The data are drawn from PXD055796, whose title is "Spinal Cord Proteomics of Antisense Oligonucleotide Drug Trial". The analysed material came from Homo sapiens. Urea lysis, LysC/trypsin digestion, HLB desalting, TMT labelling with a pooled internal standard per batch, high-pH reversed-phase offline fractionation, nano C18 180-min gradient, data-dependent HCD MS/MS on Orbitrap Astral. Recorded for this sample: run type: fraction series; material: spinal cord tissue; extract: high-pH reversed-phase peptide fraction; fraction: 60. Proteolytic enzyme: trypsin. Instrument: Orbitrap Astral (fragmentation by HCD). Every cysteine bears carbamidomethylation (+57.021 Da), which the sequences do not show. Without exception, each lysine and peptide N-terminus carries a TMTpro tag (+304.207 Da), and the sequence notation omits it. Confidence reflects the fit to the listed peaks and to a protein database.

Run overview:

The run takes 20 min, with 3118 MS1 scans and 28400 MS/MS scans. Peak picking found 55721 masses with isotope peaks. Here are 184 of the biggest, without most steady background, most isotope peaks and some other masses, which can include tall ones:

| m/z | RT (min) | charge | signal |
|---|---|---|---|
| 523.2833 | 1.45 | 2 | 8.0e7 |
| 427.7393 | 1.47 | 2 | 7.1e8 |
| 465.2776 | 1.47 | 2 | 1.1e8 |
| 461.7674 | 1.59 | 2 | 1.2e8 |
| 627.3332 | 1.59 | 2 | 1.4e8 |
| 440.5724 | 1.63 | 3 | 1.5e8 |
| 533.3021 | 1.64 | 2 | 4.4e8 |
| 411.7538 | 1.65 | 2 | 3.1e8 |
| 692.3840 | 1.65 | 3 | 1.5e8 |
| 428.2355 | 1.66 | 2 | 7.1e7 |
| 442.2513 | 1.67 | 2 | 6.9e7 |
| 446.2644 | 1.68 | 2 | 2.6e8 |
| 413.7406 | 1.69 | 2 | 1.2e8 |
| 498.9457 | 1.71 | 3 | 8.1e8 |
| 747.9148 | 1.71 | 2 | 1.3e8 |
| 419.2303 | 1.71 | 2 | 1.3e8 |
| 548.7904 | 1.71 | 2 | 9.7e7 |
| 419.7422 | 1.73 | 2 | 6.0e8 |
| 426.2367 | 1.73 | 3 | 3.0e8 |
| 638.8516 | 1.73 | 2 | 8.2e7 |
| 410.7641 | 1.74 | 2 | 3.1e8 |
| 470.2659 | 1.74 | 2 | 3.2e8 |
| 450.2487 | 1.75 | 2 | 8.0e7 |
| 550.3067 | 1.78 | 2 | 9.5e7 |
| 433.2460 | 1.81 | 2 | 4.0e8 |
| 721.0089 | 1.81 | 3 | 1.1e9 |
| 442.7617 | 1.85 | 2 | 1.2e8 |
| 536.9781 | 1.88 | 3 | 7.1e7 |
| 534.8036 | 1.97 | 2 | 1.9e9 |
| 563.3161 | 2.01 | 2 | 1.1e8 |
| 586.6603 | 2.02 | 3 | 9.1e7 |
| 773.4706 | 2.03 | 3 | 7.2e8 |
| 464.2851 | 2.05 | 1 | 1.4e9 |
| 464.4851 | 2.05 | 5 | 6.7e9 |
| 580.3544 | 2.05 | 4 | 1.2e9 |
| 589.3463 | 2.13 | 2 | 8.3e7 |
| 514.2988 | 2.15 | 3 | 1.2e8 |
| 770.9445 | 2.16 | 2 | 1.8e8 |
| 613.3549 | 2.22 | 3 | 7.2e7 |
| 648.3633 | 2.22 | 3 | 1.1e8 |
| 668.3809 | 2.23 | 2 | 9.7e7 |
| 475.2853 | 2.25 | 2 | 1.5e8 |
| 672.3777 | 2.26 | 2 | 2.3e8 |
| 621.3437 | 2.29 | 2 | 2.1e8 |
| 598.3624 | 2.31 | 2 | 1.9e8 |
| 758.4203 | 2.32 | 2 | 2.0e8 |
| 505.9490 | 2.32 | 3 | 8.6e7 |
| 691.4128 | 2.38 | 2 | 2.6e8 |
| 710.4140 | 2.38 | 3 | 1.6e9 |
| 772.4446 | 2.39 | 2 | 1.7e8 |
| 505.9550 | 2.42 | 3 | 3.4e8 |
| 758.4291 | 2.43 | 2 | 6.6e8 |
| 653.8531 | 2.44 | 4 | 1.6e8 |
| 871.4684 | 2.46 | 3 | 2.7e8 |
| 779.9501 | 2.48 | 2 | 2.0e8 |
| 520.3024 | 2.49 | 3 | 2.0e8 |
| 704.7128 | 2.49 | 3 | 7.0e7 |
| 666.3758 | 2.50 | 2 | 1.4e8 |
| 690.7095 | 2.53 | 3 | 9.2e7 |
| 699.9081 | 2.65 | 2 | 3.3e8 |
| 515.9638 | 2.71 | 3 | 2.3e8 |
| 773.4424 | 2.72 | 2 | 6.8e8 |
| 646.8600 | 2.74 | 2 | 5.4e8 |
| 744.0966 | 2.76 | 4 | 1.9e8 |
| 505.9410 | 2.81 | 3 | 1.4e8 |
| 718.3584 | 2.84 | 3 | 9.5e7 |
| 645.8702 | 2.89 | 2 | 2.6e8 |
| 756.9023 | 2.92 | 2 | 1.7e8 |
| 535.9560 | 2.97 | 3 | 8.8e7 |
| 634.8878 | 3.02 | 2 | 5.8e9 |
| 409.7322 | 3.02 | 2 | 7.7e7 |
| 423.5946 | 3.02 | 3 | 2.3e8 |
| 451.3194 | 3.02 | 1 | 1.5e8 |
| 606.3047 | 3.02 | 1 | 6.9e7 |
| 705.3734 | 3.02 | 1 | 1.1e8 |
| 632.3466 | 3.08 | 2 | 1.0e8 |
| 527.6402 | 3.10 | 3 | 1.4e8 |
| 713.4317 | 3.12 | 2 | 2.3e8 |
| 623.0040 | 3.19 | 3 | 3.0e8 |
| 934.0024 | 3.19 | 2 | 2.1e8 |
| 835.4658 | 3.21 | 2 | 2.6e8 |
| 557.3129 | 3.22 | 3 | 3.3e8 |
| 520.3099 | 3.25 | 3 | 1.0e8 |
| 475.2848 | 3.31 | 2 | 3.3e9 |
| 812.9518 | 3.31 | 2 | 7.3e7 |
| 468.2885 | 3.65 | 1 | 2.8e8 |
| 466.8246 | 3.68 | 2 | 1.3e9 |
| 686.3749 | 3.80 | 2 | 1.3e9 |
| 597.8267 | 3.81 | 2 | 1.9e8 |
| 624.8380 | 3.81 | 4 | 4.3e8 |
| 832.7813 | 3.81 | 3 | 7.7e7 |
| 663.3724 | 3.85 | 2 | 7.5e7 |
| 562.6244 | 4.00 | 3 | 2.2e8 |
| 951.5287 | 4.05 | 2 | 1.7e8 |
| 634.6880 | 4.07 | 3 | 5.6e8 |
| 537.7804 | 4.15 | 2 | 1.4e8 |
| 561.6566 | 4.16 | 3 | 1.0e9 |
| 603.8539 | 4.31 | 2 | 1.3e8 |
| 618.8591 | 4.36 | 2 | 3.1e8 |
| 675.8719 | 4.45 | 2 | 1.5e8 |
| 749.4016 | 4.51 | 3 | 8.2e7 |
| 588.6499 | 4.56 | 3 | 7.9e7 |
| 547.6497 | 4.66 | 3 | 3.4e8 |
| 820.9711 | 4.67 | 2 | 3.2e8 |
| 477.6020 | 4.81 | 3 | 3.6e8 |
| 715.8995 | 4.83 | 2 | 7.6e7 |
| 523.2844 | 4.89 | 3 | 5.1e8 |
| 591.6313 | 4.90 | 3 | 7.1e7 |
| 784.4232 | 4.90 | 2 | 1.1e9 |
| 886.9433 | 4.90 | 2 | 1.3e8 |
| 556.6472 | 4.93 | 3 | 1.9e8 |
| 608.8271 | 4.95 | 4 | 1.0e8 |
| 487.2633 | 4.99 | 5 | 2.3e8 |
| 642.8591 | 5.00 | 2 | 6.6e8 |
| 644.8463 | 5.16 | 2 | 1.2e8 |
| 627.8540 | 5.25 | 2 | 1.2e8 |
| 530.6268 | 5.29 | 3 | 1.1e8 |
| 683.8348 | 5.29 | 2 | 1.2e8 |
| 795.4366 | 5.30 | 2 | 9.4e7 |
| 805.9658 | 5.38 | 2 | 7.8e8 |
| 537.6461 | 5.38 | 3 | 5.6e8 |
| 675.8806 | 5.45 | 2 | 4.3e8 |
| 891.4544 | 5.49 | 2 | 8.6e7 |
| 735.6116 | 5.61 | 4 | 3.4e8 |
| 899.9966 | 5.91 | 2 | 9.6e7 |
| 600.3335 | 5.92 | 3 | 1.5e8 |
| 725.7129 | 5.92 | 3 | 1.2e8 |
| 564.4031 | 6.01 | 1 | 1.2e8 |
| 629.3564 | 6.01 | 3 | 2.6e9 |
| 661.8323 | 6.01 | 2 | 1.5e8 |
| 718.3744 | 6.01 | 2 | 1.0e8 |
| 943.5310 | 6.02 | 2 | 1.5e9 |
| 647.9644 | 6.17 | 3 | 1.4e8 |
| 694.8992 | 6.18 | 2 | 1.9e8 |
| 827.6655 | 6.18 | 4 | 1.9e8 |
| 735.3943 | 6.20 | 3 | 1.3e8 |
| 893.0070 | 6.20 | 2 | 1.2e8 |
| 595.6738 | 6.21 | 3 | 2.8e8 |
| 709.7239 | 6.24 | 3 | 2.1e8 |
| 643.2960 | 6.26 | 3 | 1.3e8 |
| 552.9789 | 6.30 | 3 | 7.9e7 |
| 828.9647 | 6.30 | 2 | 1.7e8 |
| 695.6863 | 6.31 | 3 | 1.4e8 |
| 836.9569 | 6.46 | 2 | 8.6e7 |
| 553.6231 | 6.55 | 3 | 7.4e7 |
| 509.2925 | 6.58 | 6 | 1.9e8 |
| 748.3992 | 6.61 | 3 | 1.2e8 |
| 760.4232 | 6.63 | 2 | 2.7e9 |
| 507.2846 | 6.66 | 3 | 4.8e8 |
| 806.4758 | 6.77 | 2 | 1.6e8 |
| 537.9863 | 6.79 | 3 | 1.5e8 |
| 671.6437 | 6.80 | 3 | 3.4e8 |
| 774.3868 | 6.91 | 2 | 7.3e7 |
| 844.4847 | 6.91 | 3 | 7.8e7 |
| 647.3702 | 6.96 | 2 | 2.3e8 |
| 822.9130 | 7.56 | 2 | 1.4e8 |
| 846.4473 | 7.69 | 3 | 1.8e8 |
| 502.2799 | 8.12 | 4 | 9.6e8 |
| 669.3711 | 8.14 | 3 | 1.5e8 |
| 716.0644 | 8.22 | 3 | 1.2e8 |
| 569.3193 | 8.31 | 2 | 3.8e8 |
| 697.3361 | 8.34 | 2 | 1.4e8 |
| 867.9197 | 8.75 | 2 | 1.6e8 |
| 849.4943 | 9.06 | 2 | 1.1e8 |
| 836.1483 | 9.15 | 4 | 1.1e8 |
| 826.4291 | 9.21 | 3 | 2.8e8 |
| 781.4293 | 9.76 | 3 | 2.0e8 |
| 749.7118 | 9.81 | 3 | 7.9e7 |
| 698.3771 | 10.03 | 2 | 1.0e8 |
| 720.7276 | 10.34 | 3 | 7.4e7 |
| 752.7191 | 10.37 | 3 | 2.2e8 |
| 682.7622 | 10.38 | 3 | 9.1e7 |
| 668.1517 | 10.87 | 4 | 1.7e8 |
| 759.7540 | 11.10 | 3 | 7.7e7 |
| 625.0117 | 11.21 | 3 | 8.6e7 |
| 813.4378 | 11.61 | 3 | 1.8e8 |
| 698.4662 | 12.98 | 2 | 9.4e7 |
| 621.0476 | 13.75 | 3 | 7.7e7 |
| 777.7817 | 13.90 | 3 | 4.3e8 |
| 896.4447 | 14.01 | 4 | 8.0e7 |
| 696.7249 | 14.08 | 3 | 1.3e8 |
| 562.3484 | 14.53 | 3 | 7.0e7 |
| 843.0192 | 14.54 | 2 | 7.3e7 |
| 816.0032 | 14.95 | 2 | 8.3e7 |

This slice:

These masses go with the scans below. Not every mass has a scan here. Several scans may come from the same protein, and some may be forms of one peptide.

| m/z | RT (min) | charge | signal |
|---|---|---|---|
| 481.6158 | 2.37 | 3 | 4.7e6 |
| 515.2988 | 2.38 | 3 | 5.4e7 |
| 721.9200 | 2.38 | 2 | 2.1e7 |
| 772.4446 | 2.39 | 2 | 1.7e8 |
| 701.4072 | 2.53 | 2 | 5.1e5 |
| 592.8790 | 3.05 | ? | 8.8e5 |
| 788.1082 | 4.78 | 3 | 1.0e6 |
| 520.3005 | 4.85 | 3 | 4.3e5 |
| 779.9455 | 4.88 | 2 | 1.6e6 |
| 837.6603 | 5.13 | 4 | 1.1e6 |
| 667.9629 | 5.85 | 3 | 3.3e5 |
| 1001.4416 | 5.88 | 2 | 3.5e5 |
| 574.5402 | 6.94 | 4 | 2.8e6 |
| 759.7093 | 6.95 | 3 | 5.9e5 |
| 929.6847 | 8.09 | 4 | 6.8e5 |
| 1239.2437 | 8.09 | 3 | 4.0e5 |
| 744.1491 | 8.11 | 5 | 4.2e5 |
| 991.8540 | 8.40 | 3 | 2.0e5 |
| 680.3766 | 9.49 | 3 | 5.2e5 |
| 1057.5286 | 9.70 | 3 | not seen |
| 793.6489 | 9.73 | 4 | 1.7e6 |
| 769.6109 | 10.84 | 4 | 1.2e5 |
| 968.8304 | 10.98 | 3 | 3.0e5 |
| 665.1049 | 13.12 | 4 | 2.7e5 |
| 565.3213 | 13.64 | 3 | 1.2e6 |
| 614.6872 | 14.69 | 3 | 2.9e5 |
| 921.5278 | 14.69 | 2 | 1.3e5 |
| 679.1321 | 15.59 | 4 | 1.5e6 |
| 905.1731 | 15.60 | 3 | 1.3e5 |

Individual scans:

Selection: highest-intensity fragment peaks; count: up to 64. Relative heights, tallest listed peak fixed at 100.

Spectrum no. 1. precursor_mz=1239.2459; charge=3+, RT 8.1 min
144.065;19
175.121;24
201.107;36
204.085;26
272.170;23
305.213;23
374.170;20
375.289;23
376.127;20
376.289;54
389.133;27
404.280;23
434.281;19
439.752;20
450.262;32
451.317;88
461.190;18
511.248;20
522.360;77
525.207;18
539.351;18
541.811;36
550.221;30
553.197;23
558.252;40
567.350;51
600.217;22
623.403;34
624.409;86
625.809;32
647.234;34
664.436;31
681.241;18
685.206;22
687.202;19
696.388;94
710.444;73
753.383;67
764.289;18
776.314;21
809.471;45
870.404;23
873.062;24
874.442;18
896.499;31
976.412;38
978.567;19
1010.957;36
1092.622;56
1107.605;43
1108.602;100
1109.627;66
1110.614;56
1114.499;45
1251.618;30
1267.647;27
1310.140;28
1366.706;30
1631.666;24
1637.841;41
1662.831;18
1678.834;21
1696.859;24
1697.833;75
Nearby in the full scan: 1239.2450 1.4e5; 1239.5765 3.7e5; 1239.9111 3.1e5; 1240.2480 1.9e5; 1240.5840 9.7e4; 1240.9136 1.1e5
Peptide call: VYELSNVQEDSQPMCYSNCPDGQSTAK
Certainty: 99%
Not ruled out: nothing close
Protein: Intercellular adhesion molecule 1 (ICAM1, P05362)
Annotated peaks: b3 (696.388) | y1 (451.317) | y2 (522.360) | y4 (710.444) | b7 (1109.627) | a1 (376.289) | b2 (567.350) | b4 (809.471) | y8 (1107.605) | y3 (623.403) | y9-NH3++ (625.809) | b5 (896.499) | b9 (1366.706) | int. PMC (389.133) | y9 (1267.647) | b12 (1696.859) | b1 (404.280) | tag ion (305.213) | b12-H2O (1678.834) | y6-NH3++ (439.752) | int. GQST (374.170) | a2 (539.351)

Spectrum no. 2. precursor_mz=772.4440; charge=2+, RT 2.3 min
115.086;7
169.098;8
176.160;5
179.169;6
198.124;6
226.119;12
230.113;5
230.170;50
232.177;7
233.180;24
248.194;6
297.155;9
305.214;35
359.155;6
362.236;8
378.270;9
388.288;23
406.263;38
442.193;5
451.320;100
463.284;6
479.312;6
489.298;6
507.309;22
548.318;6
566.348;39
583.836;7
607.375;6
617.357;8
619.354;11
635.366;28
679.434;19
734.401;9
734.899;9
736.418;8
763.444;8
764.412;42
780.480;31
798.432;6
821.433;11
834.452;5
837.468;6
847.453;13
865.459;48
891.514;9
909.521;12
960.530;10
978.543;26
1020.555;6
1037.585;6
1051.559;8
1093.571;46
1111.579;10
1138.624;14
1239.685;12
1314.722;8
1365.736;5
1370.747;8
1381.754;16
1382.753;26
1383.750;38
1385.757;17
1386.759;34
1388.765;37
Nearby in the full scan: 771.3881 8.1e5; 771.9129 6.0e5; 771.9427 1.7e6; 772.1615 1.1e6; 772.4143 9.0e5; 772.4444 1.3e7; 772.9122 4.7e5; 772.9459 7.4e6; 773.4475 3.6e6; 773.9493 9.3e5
Peptide call: TTQETIDK
Certainty: 99%
Not ruled out: nothing close
Protein: Adipogenesis regulatory factor (ADIRF, Q15847)
Annotated peaks: y1 (451.320) | b5 (865.459) | b7 (1093.571) | b4 (764.412) | y2 (566.348) | b1 (406.263) | tag ion (305.214) | y4 (780.480) | b3 (635.366) | b6 (978.543) | b2 (507.309) | y3 (679.434) | y7 (1138.624) | b5-H2O (847.453) | y5 (909.521) | b6-H2O (960.530) | a1 (378.270) | y5-H2O (891.514) | a4 (736.418) | p-H2O++ (763.444) | b3-H2O (617.357) | b2-H2O (489.298) | y6-NH3 (1020.555) | a3 (607.375) | a2 (479.312) | a5 (837.468) | int. TQE (359.155) | y6 (1037.585) | int. TQ (230.113)

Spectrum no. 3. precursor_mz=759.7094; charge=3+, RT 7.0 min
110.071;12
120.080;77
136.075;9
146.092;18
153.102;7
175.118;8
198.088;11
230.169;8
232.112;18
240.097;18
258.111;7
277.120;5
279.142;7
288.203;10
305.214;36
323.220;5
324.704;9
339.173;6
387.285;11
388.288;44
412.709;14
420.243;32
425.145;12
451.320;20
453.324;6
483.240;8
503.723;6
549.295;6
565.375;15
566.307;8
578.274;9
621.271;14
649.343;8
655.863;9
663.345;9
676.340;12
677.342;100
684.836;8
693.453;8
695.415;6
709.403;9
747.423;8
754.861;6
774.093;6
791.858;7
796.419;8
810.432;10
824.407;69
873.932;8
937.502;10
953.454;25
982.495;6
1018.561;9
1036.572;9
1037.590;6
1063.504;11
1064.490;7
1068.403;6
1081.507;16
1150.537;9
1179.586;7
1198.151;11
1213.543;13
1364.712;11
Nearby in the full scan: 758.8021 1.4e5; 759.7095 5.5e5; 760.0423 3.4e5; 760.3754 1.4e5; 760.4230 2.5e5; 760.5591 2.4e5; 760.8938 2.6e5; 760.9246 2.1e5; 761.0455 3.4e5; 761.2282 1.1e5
Peptide call: DEQFEQCVQNFN[Ammonia-loss]K
Certainty: 65%
Not ruled out: DEQFEQCVQN[Ammonia-loss]FNK (5%)
Too few site-determining ions to place the modification firmly.
Protein: Myc box-dependent-interacting protein 1 (BIN1, O00499), if the peptide is right
Annotated peaks for the leading candidate: b3 (677.342) | F immonium (120.080) | b4 (824.407) | tag ion (305.214) | b1 (420.243) | b5 (953.454) | y1 (451.320) | b6 (1081.507) | b6-H2O (1063.504) | y5 (937.502) | y6 (1036.572) | a3 (649.343) | a4 (796.419) | b6-NH3 (1064.490) | y7-NH3 (1179.586) | b2 (549.295) | y3 (695.415) | int. FE (277.120)

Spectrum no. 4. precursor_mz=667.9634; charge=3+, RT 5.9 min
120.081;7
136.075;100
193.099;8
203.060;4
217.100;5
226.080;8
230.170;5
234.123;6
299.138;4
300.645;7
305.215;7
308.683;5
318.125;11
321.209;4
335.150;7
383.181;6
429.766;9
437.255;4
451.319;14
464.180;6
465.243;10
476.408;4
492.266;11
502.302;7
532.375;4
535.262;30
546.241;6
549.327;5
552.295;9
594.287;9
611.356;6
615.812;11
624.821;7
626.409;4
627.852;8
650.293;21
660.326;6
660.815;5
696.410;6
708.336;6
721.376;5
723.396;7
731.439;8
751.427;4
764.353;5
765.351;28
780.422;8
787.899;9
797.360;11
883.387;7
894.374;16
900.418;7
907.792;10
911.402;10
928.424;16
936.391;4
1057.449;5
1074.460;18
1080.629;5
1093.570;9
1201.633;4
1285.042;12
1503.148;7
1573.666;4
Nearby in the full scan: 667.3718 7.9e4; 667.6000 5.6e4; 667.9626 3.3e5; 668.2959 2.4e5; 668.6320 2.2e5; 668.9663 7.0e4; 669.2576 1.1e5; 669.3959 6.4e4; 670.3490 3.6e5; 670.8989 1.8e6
Peptide call: CENGYYNFDSICR
Certainty: 99%
Not ruled out: nothing close
Protein: Multiple epidermal growth factor-like domains protein 9 (MEGF9, Q9H1U4)
Annotated peaks: Y immonium (136.075) | y4 (535.262) | b4 (765.351) | y5 (650.293) | y8 (1074.460) | y7-NH3 (894.374) | b5 (928.424) | y6 (797.360) | y2-NH3 (318.125) | y7 (911.402) | b1 (465.243) | b2 (594.287) | tag ion (305.215) | y2 (335.150) | a5 (900.418) | F immonium (120.081) | b3 (708.336) | int. ENGY (464.180) | y8-NH3 (1057.449) | a1 (437.255)

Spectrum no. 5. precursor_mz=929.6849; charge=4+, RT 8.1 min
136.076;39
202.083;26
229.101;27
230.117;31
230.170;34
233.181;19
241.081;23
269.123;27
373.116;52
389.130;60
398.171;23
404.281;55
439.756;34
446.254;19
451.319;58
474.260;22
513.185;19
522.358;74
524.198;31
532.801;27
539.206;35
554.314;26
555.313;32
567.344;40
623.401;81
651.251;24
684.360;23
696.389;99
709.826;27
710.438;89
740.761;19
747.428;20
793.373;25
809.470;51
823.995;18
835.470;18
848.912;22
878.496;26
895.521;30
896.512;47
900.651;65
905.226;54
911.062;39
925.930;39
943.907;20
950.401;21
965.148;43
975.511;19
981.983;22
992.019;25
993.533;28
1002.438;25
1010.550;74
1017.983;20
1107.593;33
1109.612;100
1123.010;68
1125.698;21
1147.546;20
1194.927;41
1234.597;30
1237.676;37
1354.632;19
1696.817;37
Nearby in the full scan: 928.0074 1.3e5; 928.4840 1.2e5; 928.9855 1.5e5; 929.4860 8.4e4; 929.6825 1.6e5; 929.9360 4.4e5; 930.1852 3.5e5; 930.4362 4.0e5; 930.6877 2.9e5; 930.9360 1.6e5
Same neutral mass as scan 1, in a different charge state and at about the same time. The peaks in common include that scan's b4, b5, b7, y1, y2, y3, y4 and y8.
Peptide call: VYELSNVQEDSQPMCYSNCPDGQSTAK
Certainty: 99%
Not ruled out: nothing close
Protein: Intercellular adhesion molecule 1 (ICAM1, P05362)
Annotated peaks: b7 (1109.612) | b3 (696.389) | y4 (710.438) | y3 (623.401) | y2 (522.358) | b6 (1010.550) | int. PMC (389.130) | y1 (451.319) | b1 (404.281) | int. CPD (373.116) | b4 (809.470) | b5 (896.512) | b2 (567.344) | Y immonium (136.076) | b8 (1237.676) | b12 (1696.817) | y6-NH3++ (439.756) | y8 (1107.593) | y6 (895.521) | b6-NH3 (993.533) | int. PM (229.101) | int. SN (202.083) | b5-H2O (878.496)

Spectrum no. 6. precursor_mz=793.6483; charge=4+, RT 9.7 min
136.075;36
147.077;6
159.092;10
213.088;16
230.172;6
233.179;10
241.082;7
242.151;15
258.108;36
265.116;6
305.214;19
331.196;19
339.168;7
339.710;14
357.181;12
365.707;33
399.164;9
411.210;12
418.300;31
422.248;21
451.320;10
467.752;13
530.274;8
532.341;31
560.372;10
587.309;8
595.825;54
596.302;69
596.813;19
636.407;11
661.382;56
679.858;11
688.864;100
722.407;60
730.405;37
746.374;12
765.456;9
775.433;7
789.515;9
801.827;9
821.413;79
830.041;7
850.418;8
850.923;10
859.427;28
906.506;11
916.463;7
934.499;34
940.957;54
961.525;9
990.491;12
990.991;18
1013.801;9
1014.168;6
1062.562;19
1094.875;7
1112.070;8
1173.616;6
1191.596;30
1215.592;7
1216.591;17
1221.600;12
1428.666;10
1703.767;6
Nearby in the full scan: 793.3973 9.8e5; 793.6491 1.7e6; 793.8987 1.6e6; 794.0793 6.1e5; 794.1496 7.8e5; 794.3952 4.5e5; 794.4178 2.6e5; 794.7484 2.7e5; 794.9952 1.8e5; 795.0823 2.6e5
Peptide call: LNECLQEVYEPDWPGRDEANK with an M+1 precursor
Certainty: 99%
Not ruled out: nothing close
Protein: Myc box-dependent-interacting protein 1 (BIN1, O00499)
Annotated peaks: y9++ (688.864) | b4 (821.413) | b3 (661.382) | y13++ (940.957) | y8++ (595.825) | int. QE (258.108) | Y immonium (136.075) | b5 (934.499) | b1 (418.300) | b2 (532.341) | b7 (1191.596) | y12++ (859.427) | tag ion (305.214) | b6 (1062.562) | y14++ M+1 (990.991) | int. PD (213.088) | int. LQ (242.151) | y14++ (990.491) | y10++ (746.374) | y9-H2O++ (679.858) | a5 (906.506) | y3 (636.407) | W immonium (159.092) | y12-NH3++ (850.923) | y1 (451.320) | int. PDW (399.164) | y11+++ (530.274) | y12-H2O++ (850.418) | y8-NH3++ (587.309) | y8-NH3 (1173.616)

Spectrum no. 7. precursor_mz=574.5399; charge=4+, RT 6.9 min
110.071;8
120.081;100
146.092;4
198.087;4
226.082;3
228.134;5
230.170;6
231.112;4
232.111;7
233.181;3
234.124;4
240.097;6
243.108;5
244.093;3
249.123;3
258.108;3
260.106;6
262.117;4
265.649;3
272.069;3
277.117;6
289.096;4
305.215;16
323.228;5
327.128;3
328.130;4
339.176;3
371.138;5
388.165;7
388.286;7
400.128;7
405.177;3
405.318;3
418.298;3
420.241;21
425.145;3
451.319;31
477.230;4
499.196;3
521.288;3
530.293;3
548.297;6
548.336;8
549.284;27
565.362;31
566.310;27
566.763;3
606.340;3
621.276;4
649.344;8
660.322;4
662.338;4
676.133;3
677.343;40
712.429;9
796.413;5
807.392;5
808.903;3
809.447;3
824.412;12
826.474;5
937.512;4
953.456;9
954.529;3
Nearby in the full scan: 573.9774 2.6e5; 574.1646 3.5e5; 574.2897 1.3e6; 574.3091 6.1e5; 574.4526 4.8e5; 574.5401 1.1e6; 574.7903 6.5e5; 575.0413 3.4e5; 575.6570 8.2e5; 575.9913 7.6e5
Peptide call: DEQFEQCVQNFNK with an M+1 precursor
Certainty: 99%
Not ruled out: nothing close
Protein: Myc box-dependent-interacting protein 1 (BIN1, O00499)
Annotated peaks: F immonium (120.081) | b3 (677.343) | y1 (451.319) | y2 (565.362) | b2 (549.284) | b1 (420.241) | tag ion (305.215) | b4 (824.412) | b5 (953.456) | y3 (712.429) | a3 (649.344) | y2-NH3 (548.336) | int. QCV (388.165) | int. CV-CO (232.111) | int. EQ-H2O (240.097) | int. FE (277.117) | int. CV (260.106) | y4 (826.474) | b4-NH3 (807.392) | a4 (796.413) | int. QN (243.108) | int. VQ (228.134) | y5-NH3 (937.512) | int. NF (262.117) | int. QC (289.096) | int. NF-CO (234.124) | y5 (954.529) | a2 (521.288) | int. EQ (258.108) | y4-NH3 (809.447) | int. FE-CO (249.123) | int. EQF (405.177)

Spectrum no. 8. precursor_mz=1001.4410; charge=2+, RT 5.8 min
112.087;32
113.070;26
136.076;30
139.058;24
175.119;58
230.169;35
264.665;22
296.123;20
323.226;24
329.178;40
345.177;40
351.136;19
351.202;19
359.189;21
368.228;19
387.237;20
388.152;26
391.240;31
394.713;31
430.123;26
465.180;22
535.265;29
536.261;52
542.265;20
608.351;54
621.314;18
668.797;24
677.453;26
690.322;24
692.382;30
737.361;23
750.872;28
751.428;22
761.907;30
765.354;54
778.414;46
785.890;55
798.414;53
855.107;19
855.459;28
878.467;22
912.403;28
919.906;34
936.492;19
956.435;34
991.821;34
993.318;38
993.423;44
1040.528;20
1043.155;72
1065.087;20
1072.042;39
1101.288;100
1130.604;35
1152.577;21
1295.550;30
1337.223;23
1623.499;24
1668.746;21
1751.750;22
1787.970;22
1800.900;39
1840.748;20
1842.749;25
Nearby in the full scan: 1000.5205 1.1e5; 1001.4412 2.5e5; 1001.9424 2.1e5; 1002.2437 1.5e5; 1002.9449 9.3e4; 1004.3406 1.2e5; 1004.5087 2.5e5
Peptide call: CENGYYNFDSICR
Certainty: 90%
Not ruled out: nothing close
Protein: Multiple epidermal growth factor-like domains protein 9 (MEGF9, Q9H1U4)
Annotated peaks: y1 (175.119) | b4 (765.354) | R-NH3 immonium (112.087) | Y immonium (136.076) | y4 (535.265) | b3-H2O (690.322) | a4 (737.361)

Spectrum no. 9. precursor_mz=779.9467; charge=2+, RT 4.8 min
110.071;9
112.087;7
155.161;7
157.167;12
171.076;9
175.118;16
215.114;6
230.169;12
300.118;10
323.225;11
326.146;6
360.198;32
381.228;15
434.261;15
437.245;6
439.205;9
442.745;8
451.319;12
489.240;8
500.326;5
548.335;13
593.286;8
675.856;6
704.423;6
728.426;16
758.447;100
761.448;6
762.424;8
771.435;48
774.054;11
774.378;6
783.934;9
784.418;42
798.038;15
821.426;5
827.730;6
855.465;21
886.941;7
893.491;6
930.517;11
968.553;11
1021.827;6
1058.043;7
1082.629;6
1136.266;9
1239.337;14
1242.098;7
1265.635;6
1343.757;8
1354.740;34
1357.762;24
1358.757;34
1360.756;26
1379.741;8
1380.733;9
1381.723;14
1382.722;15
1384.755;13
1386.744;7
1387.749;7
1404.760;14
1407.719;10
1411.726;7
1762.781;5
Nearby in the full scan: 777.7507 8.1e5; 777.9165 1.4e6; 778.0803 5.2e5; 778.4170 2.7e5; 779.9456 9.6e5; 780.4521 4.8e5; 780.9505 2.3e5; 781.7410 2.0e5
Peptide call: ER[Deamidated]LGPLVEQGR
Certainty: 90%
Not ruled out: nothing close
Protein: Apolipoprotein E (APOE, P02649)
Annotated peaks: p-NH3++ (771.435) | y3 (360.198) | y8 (855.465) | y1 (175.118) | b1 (434.261) | b10 (1384.755) | y9 (968.553) | y4 (489.240) | R-NH3 immonium (112.087) | b3 (704.423) | b4 (761.448) | y2-NH3 (215.114)

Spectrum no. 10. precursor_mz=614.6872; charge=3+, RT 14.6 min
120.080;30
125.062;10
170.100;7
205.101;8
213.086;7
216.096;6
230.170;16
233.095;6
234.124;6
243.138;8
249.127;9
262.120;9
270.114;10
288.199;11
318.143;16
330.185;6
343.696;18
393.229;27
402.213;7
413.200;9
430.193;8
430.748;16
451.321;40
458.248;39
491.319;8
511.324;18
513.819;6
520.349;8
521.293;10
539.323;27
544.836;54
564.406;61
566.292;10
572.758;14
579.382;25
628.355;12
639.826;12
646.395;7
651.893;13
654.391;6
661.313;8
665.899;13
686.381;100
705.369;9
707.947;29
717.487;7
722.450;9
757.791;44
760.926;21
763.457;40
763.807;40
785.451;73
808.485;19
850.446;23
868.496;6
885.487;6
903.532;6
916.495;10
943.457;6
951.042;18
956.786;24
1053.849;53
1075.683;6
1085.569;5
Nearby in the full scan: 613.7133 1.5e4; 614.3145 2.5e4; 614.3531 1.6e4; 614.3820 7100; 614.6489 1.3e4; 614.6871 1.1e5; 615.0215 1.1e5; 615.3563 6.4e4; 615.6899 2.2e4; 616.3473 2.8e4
Peptide call: SFFVMTNFLK
Certainty: 99%
Not ruled out: nothing close
Protein: P2X purinoceptor 7 (P2RX7, Q99572)
Annotated peaks: b3 (686.381) | b4 (785.451) | y2 (564.406) | y1 (451.321) | F immonium (120.080) | b2 (539.323) | y4-NH3 (808.485) | a2 (511.324) | b5 (916.495)

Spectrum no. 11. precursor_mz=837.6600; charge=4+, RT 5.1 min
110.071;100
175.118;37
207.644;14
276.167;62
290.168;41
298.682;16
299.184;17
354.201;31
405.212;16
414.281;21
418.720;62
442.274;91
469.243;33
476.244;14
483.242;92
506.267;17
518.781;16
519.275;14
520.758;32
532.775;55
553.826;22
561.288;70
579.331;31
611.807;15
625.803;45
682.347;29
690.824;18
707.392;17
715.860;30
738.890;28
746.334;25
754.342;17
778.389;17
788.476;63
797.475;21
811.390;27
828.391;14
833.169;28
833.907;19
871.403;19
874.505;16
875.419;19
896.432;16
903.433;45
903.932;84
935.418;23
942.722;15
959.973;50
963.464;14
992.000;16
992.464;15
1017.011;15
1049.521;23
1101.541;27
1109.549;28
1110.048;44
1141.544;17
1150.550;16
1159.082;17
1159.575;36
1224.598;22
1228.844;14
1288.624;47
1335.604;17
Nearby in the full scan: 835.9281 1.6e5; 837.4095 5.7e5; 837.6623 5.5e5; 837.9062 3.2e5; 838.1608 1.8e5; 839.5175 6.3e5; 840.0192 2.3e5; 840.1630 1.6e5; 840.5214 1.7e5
Peptide call: NNMATITISNDEDAPTIEFEEAAYQVR with an M+1 precursor
Certainty: 25%
Not ruled out: SYTM[Oxidation]MGRQEPGQQGIVPQLCEDLFSR (10%)
More than one sequence is compatible with the scan.
Protein: Extracellular matrix organizing protein FRAS1 (FRAS1, Q86XX4), if the peptide is right
Annotated peaks for the leading candidate: y8++ (483.242) | y7++ (418.720) | y1 (175.118) | y6++ (354.201) | p-NH3++++ (833.169) | y6 (707.392)

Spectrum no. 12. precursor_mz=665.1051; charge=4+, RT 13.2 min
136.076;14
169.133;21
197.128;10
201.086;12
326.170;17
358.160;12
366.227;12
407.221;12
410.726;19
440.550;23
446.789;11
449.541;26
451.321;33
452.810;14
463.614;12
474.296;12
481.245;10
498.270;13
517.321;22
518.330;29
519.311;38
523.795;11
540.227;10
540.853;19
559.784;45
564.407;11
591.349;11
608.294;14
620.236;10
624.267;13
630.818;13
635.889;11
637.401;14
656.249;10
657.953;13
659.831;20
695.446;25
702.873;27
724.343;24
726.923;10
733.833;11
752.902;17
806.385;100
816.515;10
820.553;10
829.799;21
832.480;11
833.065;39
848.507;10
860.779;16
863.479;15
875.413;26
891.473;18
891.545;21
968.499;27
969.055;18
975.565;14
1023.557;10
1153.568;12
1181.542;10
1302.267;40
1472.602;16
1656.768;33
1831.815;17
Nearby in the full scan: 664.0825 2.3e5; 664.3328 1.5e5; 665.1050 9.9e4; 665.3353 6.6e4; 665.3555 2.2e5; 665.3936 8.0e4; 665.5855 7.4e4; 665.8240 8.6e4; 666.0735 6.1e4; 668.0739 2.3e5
Peptide call: DVDDGLQAAEEVGYPVMIK
Certainty: 90%
Not ruled out: nothing close
Protein: Acetyl-CoA carboxylase 1 (ACACA, Q13085)
Annotated peaks: b5 (806.385) | b2 (519.311) | y1 (451.321) | y3 (695.446) | Y immonium (136.076) | y2 (564.407)

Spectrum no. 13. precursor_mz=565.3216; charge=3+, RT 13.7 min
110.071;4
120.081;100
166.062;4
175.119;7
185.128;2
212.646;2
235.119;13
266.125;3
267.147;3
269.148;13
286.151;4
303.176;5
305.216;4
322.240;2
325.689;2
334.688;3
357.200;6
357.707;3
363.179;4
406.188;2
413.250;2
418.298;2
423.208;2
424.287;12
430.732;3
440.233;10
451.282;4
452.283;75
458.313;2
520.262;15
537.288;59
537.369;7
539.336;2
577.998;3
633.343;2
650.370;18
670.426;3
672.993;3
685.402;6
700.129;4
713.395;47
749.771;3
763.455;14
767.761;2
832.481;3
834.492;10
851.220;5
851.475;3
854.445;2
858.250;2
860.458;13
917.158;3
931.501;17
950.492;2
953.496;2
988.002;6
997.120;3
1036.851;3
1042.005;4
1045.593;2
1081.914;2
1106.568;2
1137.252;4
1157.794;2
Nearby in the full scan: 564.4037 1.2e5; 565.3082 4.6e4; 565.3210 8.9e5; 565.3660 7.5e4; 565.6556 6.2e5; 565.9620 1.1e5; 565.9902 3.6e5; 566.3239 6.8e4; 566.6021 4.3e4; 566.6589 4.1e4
Peptide call: FNFFALLPHQR
Certainty: 99%
Not ruled out: nothing close
Protein: Protein arginine methyltransferase NDUFAF7, mitochondrial (NDUFAF7, Q7L592)
Annotated peaks: F immonium (120.081) | b1 (452.283) | y4 (537.288) | b3 (713.395) | y5 (650.370) | b5 (931.501) | y4-NH3 (520.262) | y6 (763.455) | y4++ (269.148) | int. PH (235.119) | b4 (860.458) | a1 (424.287) | y3 (440.233) | y7 (834.492) | y1 (175.119) | a3 (685.402) | y2 (303.176) | y2-NH3 (286.151) | tag ion (305.216) | H immonium (110.071) | int. PHQ (363.179) | int. HQ (266.125) | y3-NH3 (423.208) | int. AL (185.128) | y5-NH3 (633.343) | y5++ (325.689)

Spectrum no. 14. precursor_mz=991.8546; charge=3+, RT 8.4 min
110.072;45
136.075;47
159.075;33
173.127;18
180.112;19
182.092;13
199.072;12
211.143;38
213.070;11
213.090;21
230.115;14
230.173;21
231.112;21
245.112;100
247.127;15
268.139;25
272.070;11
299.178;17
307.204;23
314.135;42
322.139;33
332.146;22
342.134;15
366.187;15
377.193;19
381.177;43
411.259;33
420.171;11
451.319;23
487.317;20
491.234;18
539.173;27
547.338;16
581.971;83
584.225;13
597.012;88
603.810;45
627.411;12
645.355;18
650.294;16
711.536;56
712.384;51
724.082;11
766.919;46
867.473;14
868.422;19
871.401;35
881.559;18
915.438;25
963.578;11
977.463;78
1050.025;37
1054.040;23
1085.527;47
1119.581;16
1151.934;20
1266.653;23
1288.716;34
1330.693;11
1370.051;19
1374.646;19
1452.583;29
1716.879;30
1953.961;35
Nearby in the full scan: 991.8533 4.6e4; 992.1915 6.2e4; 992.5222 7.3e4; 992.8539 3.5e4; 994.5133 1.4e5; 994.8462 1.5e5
Peptide call: unidentified

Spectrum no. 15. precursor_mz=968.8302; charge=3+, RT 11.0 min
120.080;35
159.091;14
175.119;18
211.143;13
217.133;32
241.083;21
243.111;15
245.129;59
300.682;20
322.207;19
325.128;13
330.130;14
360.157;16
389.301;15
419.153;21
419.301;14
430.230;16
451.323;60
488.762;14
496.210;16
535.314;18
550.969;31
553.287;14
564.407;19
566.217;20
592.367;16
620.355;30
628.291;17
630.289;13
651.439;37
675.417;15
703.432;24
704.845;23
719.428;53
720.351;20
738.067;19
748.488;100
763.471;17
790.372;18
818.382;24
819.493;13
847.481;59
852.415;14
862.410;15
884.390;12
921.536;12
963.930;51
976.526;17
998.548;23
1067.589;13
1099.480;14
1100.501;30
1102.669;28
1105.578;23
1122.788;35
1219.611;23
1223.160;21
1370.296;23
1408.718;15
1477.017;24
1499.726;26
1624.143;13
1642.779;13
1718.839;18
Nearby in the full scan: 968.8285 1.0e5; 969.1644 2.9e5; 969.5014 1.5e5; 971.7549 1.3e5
Peptide call: ESVVQEENSFSEN[Deamidated]QPFPSLK
Certainty: 70%
Not ruled out: ESVVQEENSFSENQ[Deamidated]PFPSLK (10%)
Protein: Glycerophosphocholine phosphodiesterase GPCPD1 (GPCPD1, Q9NPB8)
Annotated peaks for the leading candidate: y4 (748.488) | y1 (451.323) | b5 (847.481) | b4 (719.428) | y3 (651.439) | F immonium (120.080) | b3 (620.355) | y7-H2O (1102.669) | b7 (1105.578) | b8 (1219.611) | y2 (564.407) | b6 (976.526) | a3 (592.367) | a5 (819.493)

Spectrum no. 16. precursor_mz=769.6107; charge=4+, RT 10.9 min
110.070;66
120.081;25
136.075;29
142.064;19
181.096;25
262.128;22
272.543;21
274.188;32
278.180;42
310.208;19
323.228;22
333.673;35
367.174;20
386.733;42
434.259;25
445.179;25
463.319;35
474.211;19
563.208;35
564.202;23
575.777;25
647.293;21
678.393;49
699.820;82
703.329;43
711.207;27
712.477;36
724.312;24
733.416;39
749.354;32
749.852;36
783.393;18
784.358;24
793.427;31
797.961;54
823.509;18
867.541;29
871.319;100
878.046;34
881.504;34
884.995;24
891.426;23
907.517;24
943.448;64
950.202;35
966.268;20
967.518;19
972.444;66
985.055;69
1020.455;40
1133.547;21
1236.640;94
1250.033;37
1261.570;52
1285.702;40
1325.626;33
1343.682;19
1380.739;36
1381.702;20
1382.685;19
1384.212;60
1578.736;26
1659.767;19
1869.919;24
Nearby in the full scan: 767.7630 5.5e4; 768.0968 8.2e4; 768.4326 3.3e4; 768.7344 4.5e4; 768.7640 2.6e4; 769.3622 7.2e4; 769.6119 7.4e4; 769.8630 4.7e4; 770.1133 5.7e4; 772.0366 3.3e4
Peptide call: EYWDYEAHVPSWGNQDDYQLVR with an M+1 precursor
Certainty: 80%
Not ruled out: EYWDYEAHVPSWGN[Deamidated]QDDYQLVR (10%)
The extra dalton could be deamidation or an isotope peak.
Protein: Casein kinase II subunit alpha' (CSNK2A2, P19784)
Annotated peaks for the leading candidate: b8++ (699.820) | H immonium (110.070) | b7 (1261.570) | y5 (678.393) | b9++ M+1 (749.852) | b9++ (749.354) | y2 (274.188) | y6 (793.427) | Y immonium (136.075) | y9++ (575.777) | b1 (434.259) | y7-NH3 (891.426) | y14-NH3 (1659.767) | b3 (783.393)

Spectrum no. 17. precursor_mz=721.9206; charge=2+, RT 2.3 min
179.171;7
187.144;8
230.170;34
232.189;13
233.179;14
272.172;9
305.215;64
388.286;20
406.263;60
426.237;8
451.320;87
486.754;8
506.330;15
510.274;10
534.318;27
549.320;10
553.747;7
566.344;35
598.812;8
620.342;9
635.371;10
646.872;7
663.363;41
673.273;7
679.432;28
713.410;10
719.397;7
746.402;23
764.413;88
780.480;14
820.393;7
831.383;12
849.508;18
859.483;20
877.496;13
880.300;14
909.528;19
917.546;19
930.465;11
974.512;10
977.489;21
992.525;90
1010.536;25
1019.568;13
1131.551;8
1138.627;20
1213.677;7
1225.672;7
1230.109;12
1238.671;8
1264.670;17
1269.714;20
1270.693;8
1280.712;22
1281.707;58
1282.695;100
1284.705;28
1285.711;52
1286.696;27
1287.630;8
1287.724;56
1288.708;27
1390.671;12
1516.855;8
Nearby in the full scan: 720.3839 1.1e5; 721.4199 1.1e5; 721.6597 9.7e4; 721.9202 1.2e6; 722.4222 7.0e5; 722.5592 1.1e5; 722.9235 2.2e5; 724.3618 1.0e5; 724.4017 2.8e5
Compared with scan 2, the neutral mass is about 101.05 Da lighter. The two peak together, so the shorter may have broken off the longer in the ion source. Shared peaks include scan 2's b1, y1, y2, y3, y4 and y5. Moved by the same mass: scan 2's b3 to 534.318 (b2 here), b4 to 663.363 (b3 here), b5 to 764.413 (b4 here), b6 to 877.496 (b5 here), b7 to 992.525 (b6 here).
Peptide call: TQETIDK
Certainty: 99%
Not ruled out: nothing close
Protein: Adipogenesis regulatory factor (ADIRF, Q15847)
Annotated peaks: b6 (992.525) | b4 (764.413) | y1 (451.320) | tag ion (305.215) | b1 (406.263) | b3 (663.363) | y2 (566.344) | y3 (679.432) | b2 (534.318) | b4-H2O (746.402) | b5-H2O (859.483) | y5 (909.528) | a2 (506.330) | y4 (780.480) | y6-H2O (1019.568) | b5 (877.496) | a3 (635.371) | p-NH3++ (713.410) | y2-NH3 (549.320) | b6-H2O (974.512)

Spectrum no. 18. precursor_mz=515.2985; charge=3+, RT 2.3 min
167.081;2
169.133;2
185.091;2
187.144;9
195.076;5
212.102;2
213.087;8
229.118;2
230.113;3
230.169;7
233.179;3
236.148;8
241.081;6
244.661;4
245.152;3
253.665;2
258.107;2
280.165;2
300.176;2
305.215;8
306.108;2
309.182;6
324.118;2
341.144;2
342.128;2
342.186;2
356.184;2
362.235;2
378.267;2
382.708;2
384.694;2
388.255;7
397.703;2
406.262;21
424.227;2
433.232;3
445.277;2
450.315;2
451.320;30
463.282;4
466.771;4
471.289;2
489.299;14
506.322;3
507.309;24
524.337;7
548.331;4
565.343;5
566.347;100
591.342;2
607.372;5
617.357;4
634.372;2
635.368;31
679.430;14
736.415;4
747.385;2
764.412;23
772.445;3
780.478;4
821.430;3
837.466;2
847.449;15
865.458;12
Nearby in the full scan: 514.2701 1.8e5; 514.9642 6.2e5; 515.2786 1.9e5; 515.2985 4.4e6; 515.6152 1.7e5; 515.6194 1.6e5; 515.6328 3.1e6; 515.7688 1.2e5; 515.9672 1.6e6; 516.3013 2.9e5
Same neutral mass as scan 2, at another charge and at about the same time. The peaks in common include that scan's b2, b3, b4, b5, y1, y2, y3 and y4.
Peptide call: TTQETIDK
Certainty: 99%
Not ruled out: nothing close
Protein: Adipogenesis regulatory factor (ADIRF, Q15847)
Annotated peaks: y2 (566.347) | b3 (635.368) | y1 (451.320) | b2 (507.309) | b4 (764.412) | b1 (406.262) | b5-H2O (847.449) | y3 (679.430) | b2-H2O (489.299) | b5 (865.458) | tag ion (305.215) | a3 (607.372) | a4 (736.415) | b3-H2O (617.357) | y4 (780.478) | y2-H2O (548.331) | p++ (772.445) | int. TQ (230.113) | b4-NH3 (747.385) | int. TQ-H2O (212.102) | a5 (837.466) | int. ID (229.118) | int. QE (258.107) | a1 (378.267)

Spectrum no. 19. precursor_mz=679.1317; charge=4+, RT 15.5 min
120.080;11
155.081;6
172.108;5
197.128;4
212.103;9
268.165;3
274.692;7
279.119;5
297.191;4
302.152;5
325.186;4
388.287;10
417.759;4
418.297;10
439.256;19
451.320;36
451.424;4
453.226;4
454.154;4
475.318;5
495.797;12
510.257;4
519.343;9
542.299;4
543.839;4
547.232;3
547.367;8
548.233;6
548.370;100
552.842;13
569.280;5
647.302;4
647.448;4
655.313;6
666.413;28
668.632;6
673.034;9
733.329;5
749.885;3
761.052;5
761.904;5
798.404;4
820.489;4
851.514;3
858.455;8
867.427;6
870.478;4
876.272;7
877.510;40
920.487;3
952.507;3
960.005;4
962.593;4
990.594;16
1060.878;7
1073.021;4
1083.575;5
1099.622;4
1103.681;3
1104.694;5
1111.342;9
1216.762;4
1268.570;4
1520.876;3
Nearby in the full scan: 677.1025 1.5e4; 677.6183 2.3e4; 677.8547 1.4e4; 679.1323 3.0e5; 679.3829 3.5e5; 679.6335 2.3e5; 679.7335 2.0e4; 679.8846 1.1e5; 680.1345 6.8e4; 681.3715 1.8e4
Peptide call: LTFPGGLLIGCSPGFMNVPK
Certainty: 99%
Not ruled out: nothing close
Protein: Electron transfer flavoprotein-ubiquinone oxidoreductase, mitochondrial (ETFDH, Q16134)
Annotated peaks: y2 (548.370) | b6 (877.510) | y1 (451.320) | b3 (666.413) | b7 (990.594) | F immonium (120.080) | b1 (418.297) | b2 (519.343) | int. PGG (212.103) | y2++ (274.692) | int. PG (155.081) | int. FPG (302.152) | int. FM (279.119) | y3 (647.448) | b5 (820.489) | int. VP (197.128) | b9 (1216.762) | int. PGGL (325.186) | b8 (1103.681) | int. PGFMN (547.232)

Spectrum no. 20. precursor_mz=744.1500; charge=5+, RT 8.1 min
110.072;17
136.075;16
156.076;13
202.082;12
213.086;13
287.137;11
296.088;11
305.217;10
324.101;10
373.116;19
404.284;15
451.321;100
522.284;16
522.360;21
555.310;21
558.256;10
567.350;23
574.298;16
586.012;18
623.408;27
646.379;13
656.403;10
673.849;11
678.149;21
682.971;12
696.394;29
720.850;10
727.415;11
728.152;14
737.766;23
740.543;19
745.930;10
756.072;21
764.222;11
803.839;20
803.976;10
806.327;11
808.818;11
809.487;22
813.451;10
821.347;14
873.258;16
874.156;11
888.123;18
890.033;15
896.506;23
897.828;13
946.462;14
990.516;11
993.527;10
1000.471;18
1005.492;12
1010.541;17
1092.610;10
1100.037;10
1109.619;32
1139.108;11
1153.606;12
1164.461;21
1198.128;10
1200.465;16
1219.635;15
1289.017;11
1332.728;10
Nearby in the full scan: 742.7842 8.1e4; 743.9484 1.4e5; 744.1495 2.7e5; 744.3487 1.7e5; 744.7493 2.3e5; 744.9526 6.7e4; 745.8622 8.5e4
Peptide call: VYELSNVQEDSQPMCYSNCPDGQSTAK with an M+1 precursor
Certainty: 90%
Not ruled out: nothing close
Protein: Intercellular adhesion molecule 1 (ICAM1, P05362)
Annotated peaks: y1 (451.321) | b7 (1109.619) | b3 (696.394) | y3 (623.408) | b5 (896.506) | b2 (567.350) | b4 (809.487) | y2 (522.360) | p-NH3^5 (740.543) | b6 (1010.541) | Y immonium (136.075) | b1 (404.284) | b7-NH3 (1092.610) | b6-NH3 (993.527) | tag ion (305.217)

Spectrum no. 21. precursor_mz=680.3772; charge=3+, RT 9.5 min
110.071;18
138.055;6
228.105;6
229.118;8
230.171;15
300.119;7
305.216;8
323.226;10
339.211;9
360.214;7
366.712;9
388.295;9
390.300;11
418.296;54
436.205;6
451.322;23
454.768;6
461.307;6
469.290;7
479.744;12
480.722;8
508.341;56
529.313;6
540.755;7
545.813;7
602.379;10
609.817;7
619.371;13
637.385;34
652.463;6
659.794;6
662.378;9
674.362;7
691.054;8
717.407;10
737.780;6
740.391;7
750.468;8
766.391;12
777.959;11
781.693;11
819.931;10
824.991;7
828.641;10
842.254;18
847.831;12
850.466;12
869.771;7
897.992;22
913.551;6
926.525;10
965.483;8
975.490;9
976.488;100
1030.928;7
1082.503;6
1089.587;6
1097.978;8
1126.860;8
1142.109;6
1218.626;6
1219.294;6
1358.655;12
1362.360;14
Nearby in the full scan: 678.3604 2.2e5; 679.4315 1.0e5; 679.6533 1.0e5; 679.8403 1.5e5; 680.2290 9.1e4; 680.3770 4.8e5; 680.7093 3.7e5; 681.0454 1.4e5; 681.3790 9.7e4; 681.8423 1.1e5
Peptide call: LPSDSGDLEALEGK
Certainty: 99%
Not ruled out: nothing close
Protein: Ribosome quality control complex subunit NEMF (NEMF, O60524)
Annotated peaks: b7 (976.488) | y2 (508.341) | b1 (418.296) | y3 (637.385) | y1 (451.322) | y3-H2O (619.371) | a1 (390.300) | b3 (602.379) | b4 (717.407) | int. DL (229.118) | y4 (750.468) | tag ion (305.216) | p-H2O+++ (674.362) | int. PSD (300.119) | b9 (1218.626) | b8 (1089.587)

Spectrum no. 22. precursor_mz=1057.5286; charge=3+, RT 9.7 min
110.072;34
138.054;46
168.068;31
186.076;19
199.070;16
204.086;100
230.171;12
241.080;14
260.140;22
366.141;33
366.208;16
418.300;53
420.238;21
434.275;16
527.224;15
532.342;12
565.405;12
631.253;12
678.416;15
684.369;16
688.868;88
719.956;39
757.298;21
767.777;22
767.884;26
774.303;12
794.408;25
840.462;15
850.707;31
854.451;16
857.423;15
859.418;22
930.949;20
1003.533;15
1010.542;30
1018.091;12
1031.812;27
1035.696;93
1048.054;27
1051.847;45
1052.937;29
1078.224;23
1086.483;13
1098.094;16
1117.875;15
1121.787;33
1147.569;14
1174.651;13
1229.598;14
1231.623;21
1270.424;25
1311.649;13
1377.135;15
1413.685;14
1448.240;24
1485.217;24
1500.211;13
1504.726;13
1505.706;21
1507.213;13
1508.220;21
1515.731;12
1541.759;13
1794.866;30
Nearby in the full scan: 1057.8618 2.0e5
Peptide call: LNECLQEVYEPDWPGRDEANK
Certainty: 60%
Not ruled out: nothing close
Protein: Myc box-dependent-interacting protein 1 (BIN1, O00499), if the peptide is right
Annotated peaks: y9++ (688.868) | b1 (418.300) | p-NH3+++ (1051.847) | b12 (1794.866) | y12++ (859.418) | y20++ (1377.135) | b2 (532.342)

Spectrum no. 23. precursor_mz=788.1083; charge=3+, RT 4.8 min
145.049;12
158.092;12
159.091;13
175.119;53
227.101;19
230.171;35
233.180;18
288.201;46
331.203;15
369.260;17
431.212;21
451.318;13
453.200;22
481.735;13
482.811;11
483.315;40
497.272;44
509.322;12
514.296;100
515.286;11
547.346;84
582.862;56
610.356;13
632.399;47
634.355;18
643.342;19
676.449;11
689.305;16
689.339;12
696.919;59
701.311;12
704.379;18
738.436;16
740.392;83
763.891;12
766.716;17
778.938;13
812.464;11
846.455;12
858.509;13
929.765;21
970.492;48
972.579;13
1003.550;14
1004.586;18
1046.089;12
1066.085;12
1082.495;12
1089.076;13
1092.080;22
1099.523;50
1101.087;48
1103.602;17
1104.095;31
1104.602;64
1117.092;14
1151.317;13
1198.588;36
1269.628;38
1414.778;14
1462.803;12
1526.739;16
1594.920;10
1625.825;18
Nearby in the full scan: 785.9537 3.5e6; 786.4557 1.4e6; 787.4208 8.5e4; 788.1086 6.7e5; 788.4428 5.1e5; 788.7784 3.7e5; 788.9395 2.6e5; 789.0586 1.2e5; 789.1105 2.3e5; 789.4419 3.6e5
Peptide call: KVEQAVETEPEPELR
Certainty: 99%
Not ruled out: nothing close
Protein: Apolipoprotein E (APOE, P02649)
Annotated peaks: y4 (514.296) | b4++ (547.346) | y6 (740.392) | b7++ (696.919) | b5++ (582.862) | y1 (175.119) | y9 (1099.523) | y8 (970.492) | b6++ (632.399) | y2 (288.201) | y4-NH3 (497.272) | b3++ (483.315) | y11 (1269.628) | y10 (1198.588) | int. EPEP (453.200) | int. EP (227.101) | y5 (643.342) | b1++ (369.260) | y13 (1526.739) | b8-H2O++ (738.436) | y9-NH3 (1082.495) | y1-NH3 (158.092)

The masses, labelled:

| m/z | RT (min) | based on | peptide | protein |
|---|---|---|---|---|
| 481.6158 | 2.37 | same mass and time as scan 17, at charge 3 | TQETIDK | ADIRF |
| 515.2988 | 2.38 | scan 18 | TTQETIDK | ADIRF |
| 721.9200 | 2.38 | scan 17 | TQETIDK | ADIRF |
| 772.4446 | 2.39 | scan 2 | TTQETIDK | ADIRF |
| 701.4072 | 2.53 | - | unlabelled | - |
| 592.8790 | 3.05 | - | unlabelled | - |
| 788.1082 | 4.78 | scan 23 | KVEQAVETEPEPELR | APOE |
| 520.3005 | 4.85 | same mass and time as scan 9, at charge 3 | ER[Deamidated]LGPLVEQGR | APOE |
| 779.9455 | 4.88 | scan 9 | ER[Deamidated]LGPLVEQGR | APOE |
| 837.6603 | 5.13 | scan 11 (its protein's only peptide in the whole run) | NNMATITISNDEDAPTIEFEEAAYQVR with an M+1 precursor (only a guess) | FRAS1, if the peptide is right (rests on one peptide) |
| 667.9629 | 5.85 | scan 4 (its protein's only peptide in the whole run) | CENGYYNFDSICR | MEGF9 (rests on one peptide) |
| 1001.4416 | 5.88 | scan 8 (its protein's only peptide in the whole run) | CENGYYNFDSICR | MEGF9 (rests on one peptide) |
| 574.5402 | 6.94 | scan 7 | DEQFEQCVQNFNK with an M+1 precursor | BIN1 |
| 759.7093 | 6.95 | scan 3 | DEQFEQCVQNFN[Ammonia-loss]K (uncertain) | BIN1, if the peptide is right |
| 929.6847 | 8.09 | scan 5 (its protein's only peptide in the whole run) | VYELSNVQEDSQPMCYSNCPDGQSTAK | ICAM1 (rests on one peptide) |
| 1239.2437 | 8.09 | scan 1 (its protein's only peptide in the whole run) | VYELSNVQEDSQPMCYSNCPDGQSTAK | ICAM1 (rests on one peptide) |
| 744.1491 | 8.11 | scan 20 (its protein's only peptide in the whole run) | VYELSNVQEDSQPMCYSNCPDGQSTAK with an M+1 precursor | ICAM1 (rests on one peptide) |
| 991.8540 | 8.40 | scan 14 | unlabelled | - |
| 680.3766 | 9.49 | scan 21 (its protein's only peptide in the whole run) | LPSDSGDLEALEGK | NEMF (rests on one peptide) |
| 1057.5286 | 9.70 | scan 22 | LNECLQEVYEPDWPGRDEANK (uncertain) | BIN1, if the peptide is right |
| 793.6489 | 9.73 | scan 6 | LNECLQEVYEPDWPGRDEANK with an M+1 precursor | BIN1 |
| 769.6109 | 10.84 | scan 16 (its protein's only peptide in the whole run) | EYWDYEAHVPSWGNQDDYQLVR with an M+1 precursor (uncertain) | CSNK2A2 (rests on one peptide) |
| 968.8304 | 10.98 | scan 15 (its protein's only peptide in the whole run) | ESVVQEENSFSEN[Deamidated]QPFPSLK (uncertain) | GPCPD1 (rests on one peptide) |
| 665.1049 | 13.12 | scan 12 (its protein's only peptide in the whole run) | DVDDGLQAAEEVGYPVMIK | ACACA (rests on one peptide) |
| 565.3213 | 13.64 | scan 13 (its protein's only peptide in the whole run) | FNFFALLPHQR | NDUFAF7 (rests on one peptide) |
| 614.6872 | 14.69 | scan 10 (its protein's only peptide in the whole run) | SFFVMTNFLK | P2RX7 (rests on one peptide) |
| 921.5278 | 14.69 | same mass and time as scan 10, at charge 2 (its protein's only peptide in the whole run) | SFFVMTNFLK | P2RX7 (rests on one peptide) |
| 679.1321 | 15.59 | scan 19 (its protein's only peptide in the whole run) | LTFPGGLLIGCSPGFMNVPK | ETFDH (rests on one peptide) |
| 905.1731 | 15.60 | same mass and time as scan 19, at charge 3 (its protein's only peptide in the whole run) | LTFPGGLLIGCSPGFMNVPK | ETFDH (rests on one peptide) |

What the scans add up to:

- Scans 2, 17 and 18: 2 peptides of Adipogenesis regulatory factor (ADIRF, Q15847). These scans cover residues 49-56 of its 76 residues.
- Scans 6 and 7: 2 peptides of Myc box-dependent-interacting protein 1 (BIN1, O00499). These scans cover residues 41-53 and 82-102 of its 593 residues. Scans 3 and 22 may belong here too.
- Scans 9 and 23: 2 peptides of Apolipoprotein E (APOE, P02649). These scans cover residues 19-33 and 197-207 of its 317 residues.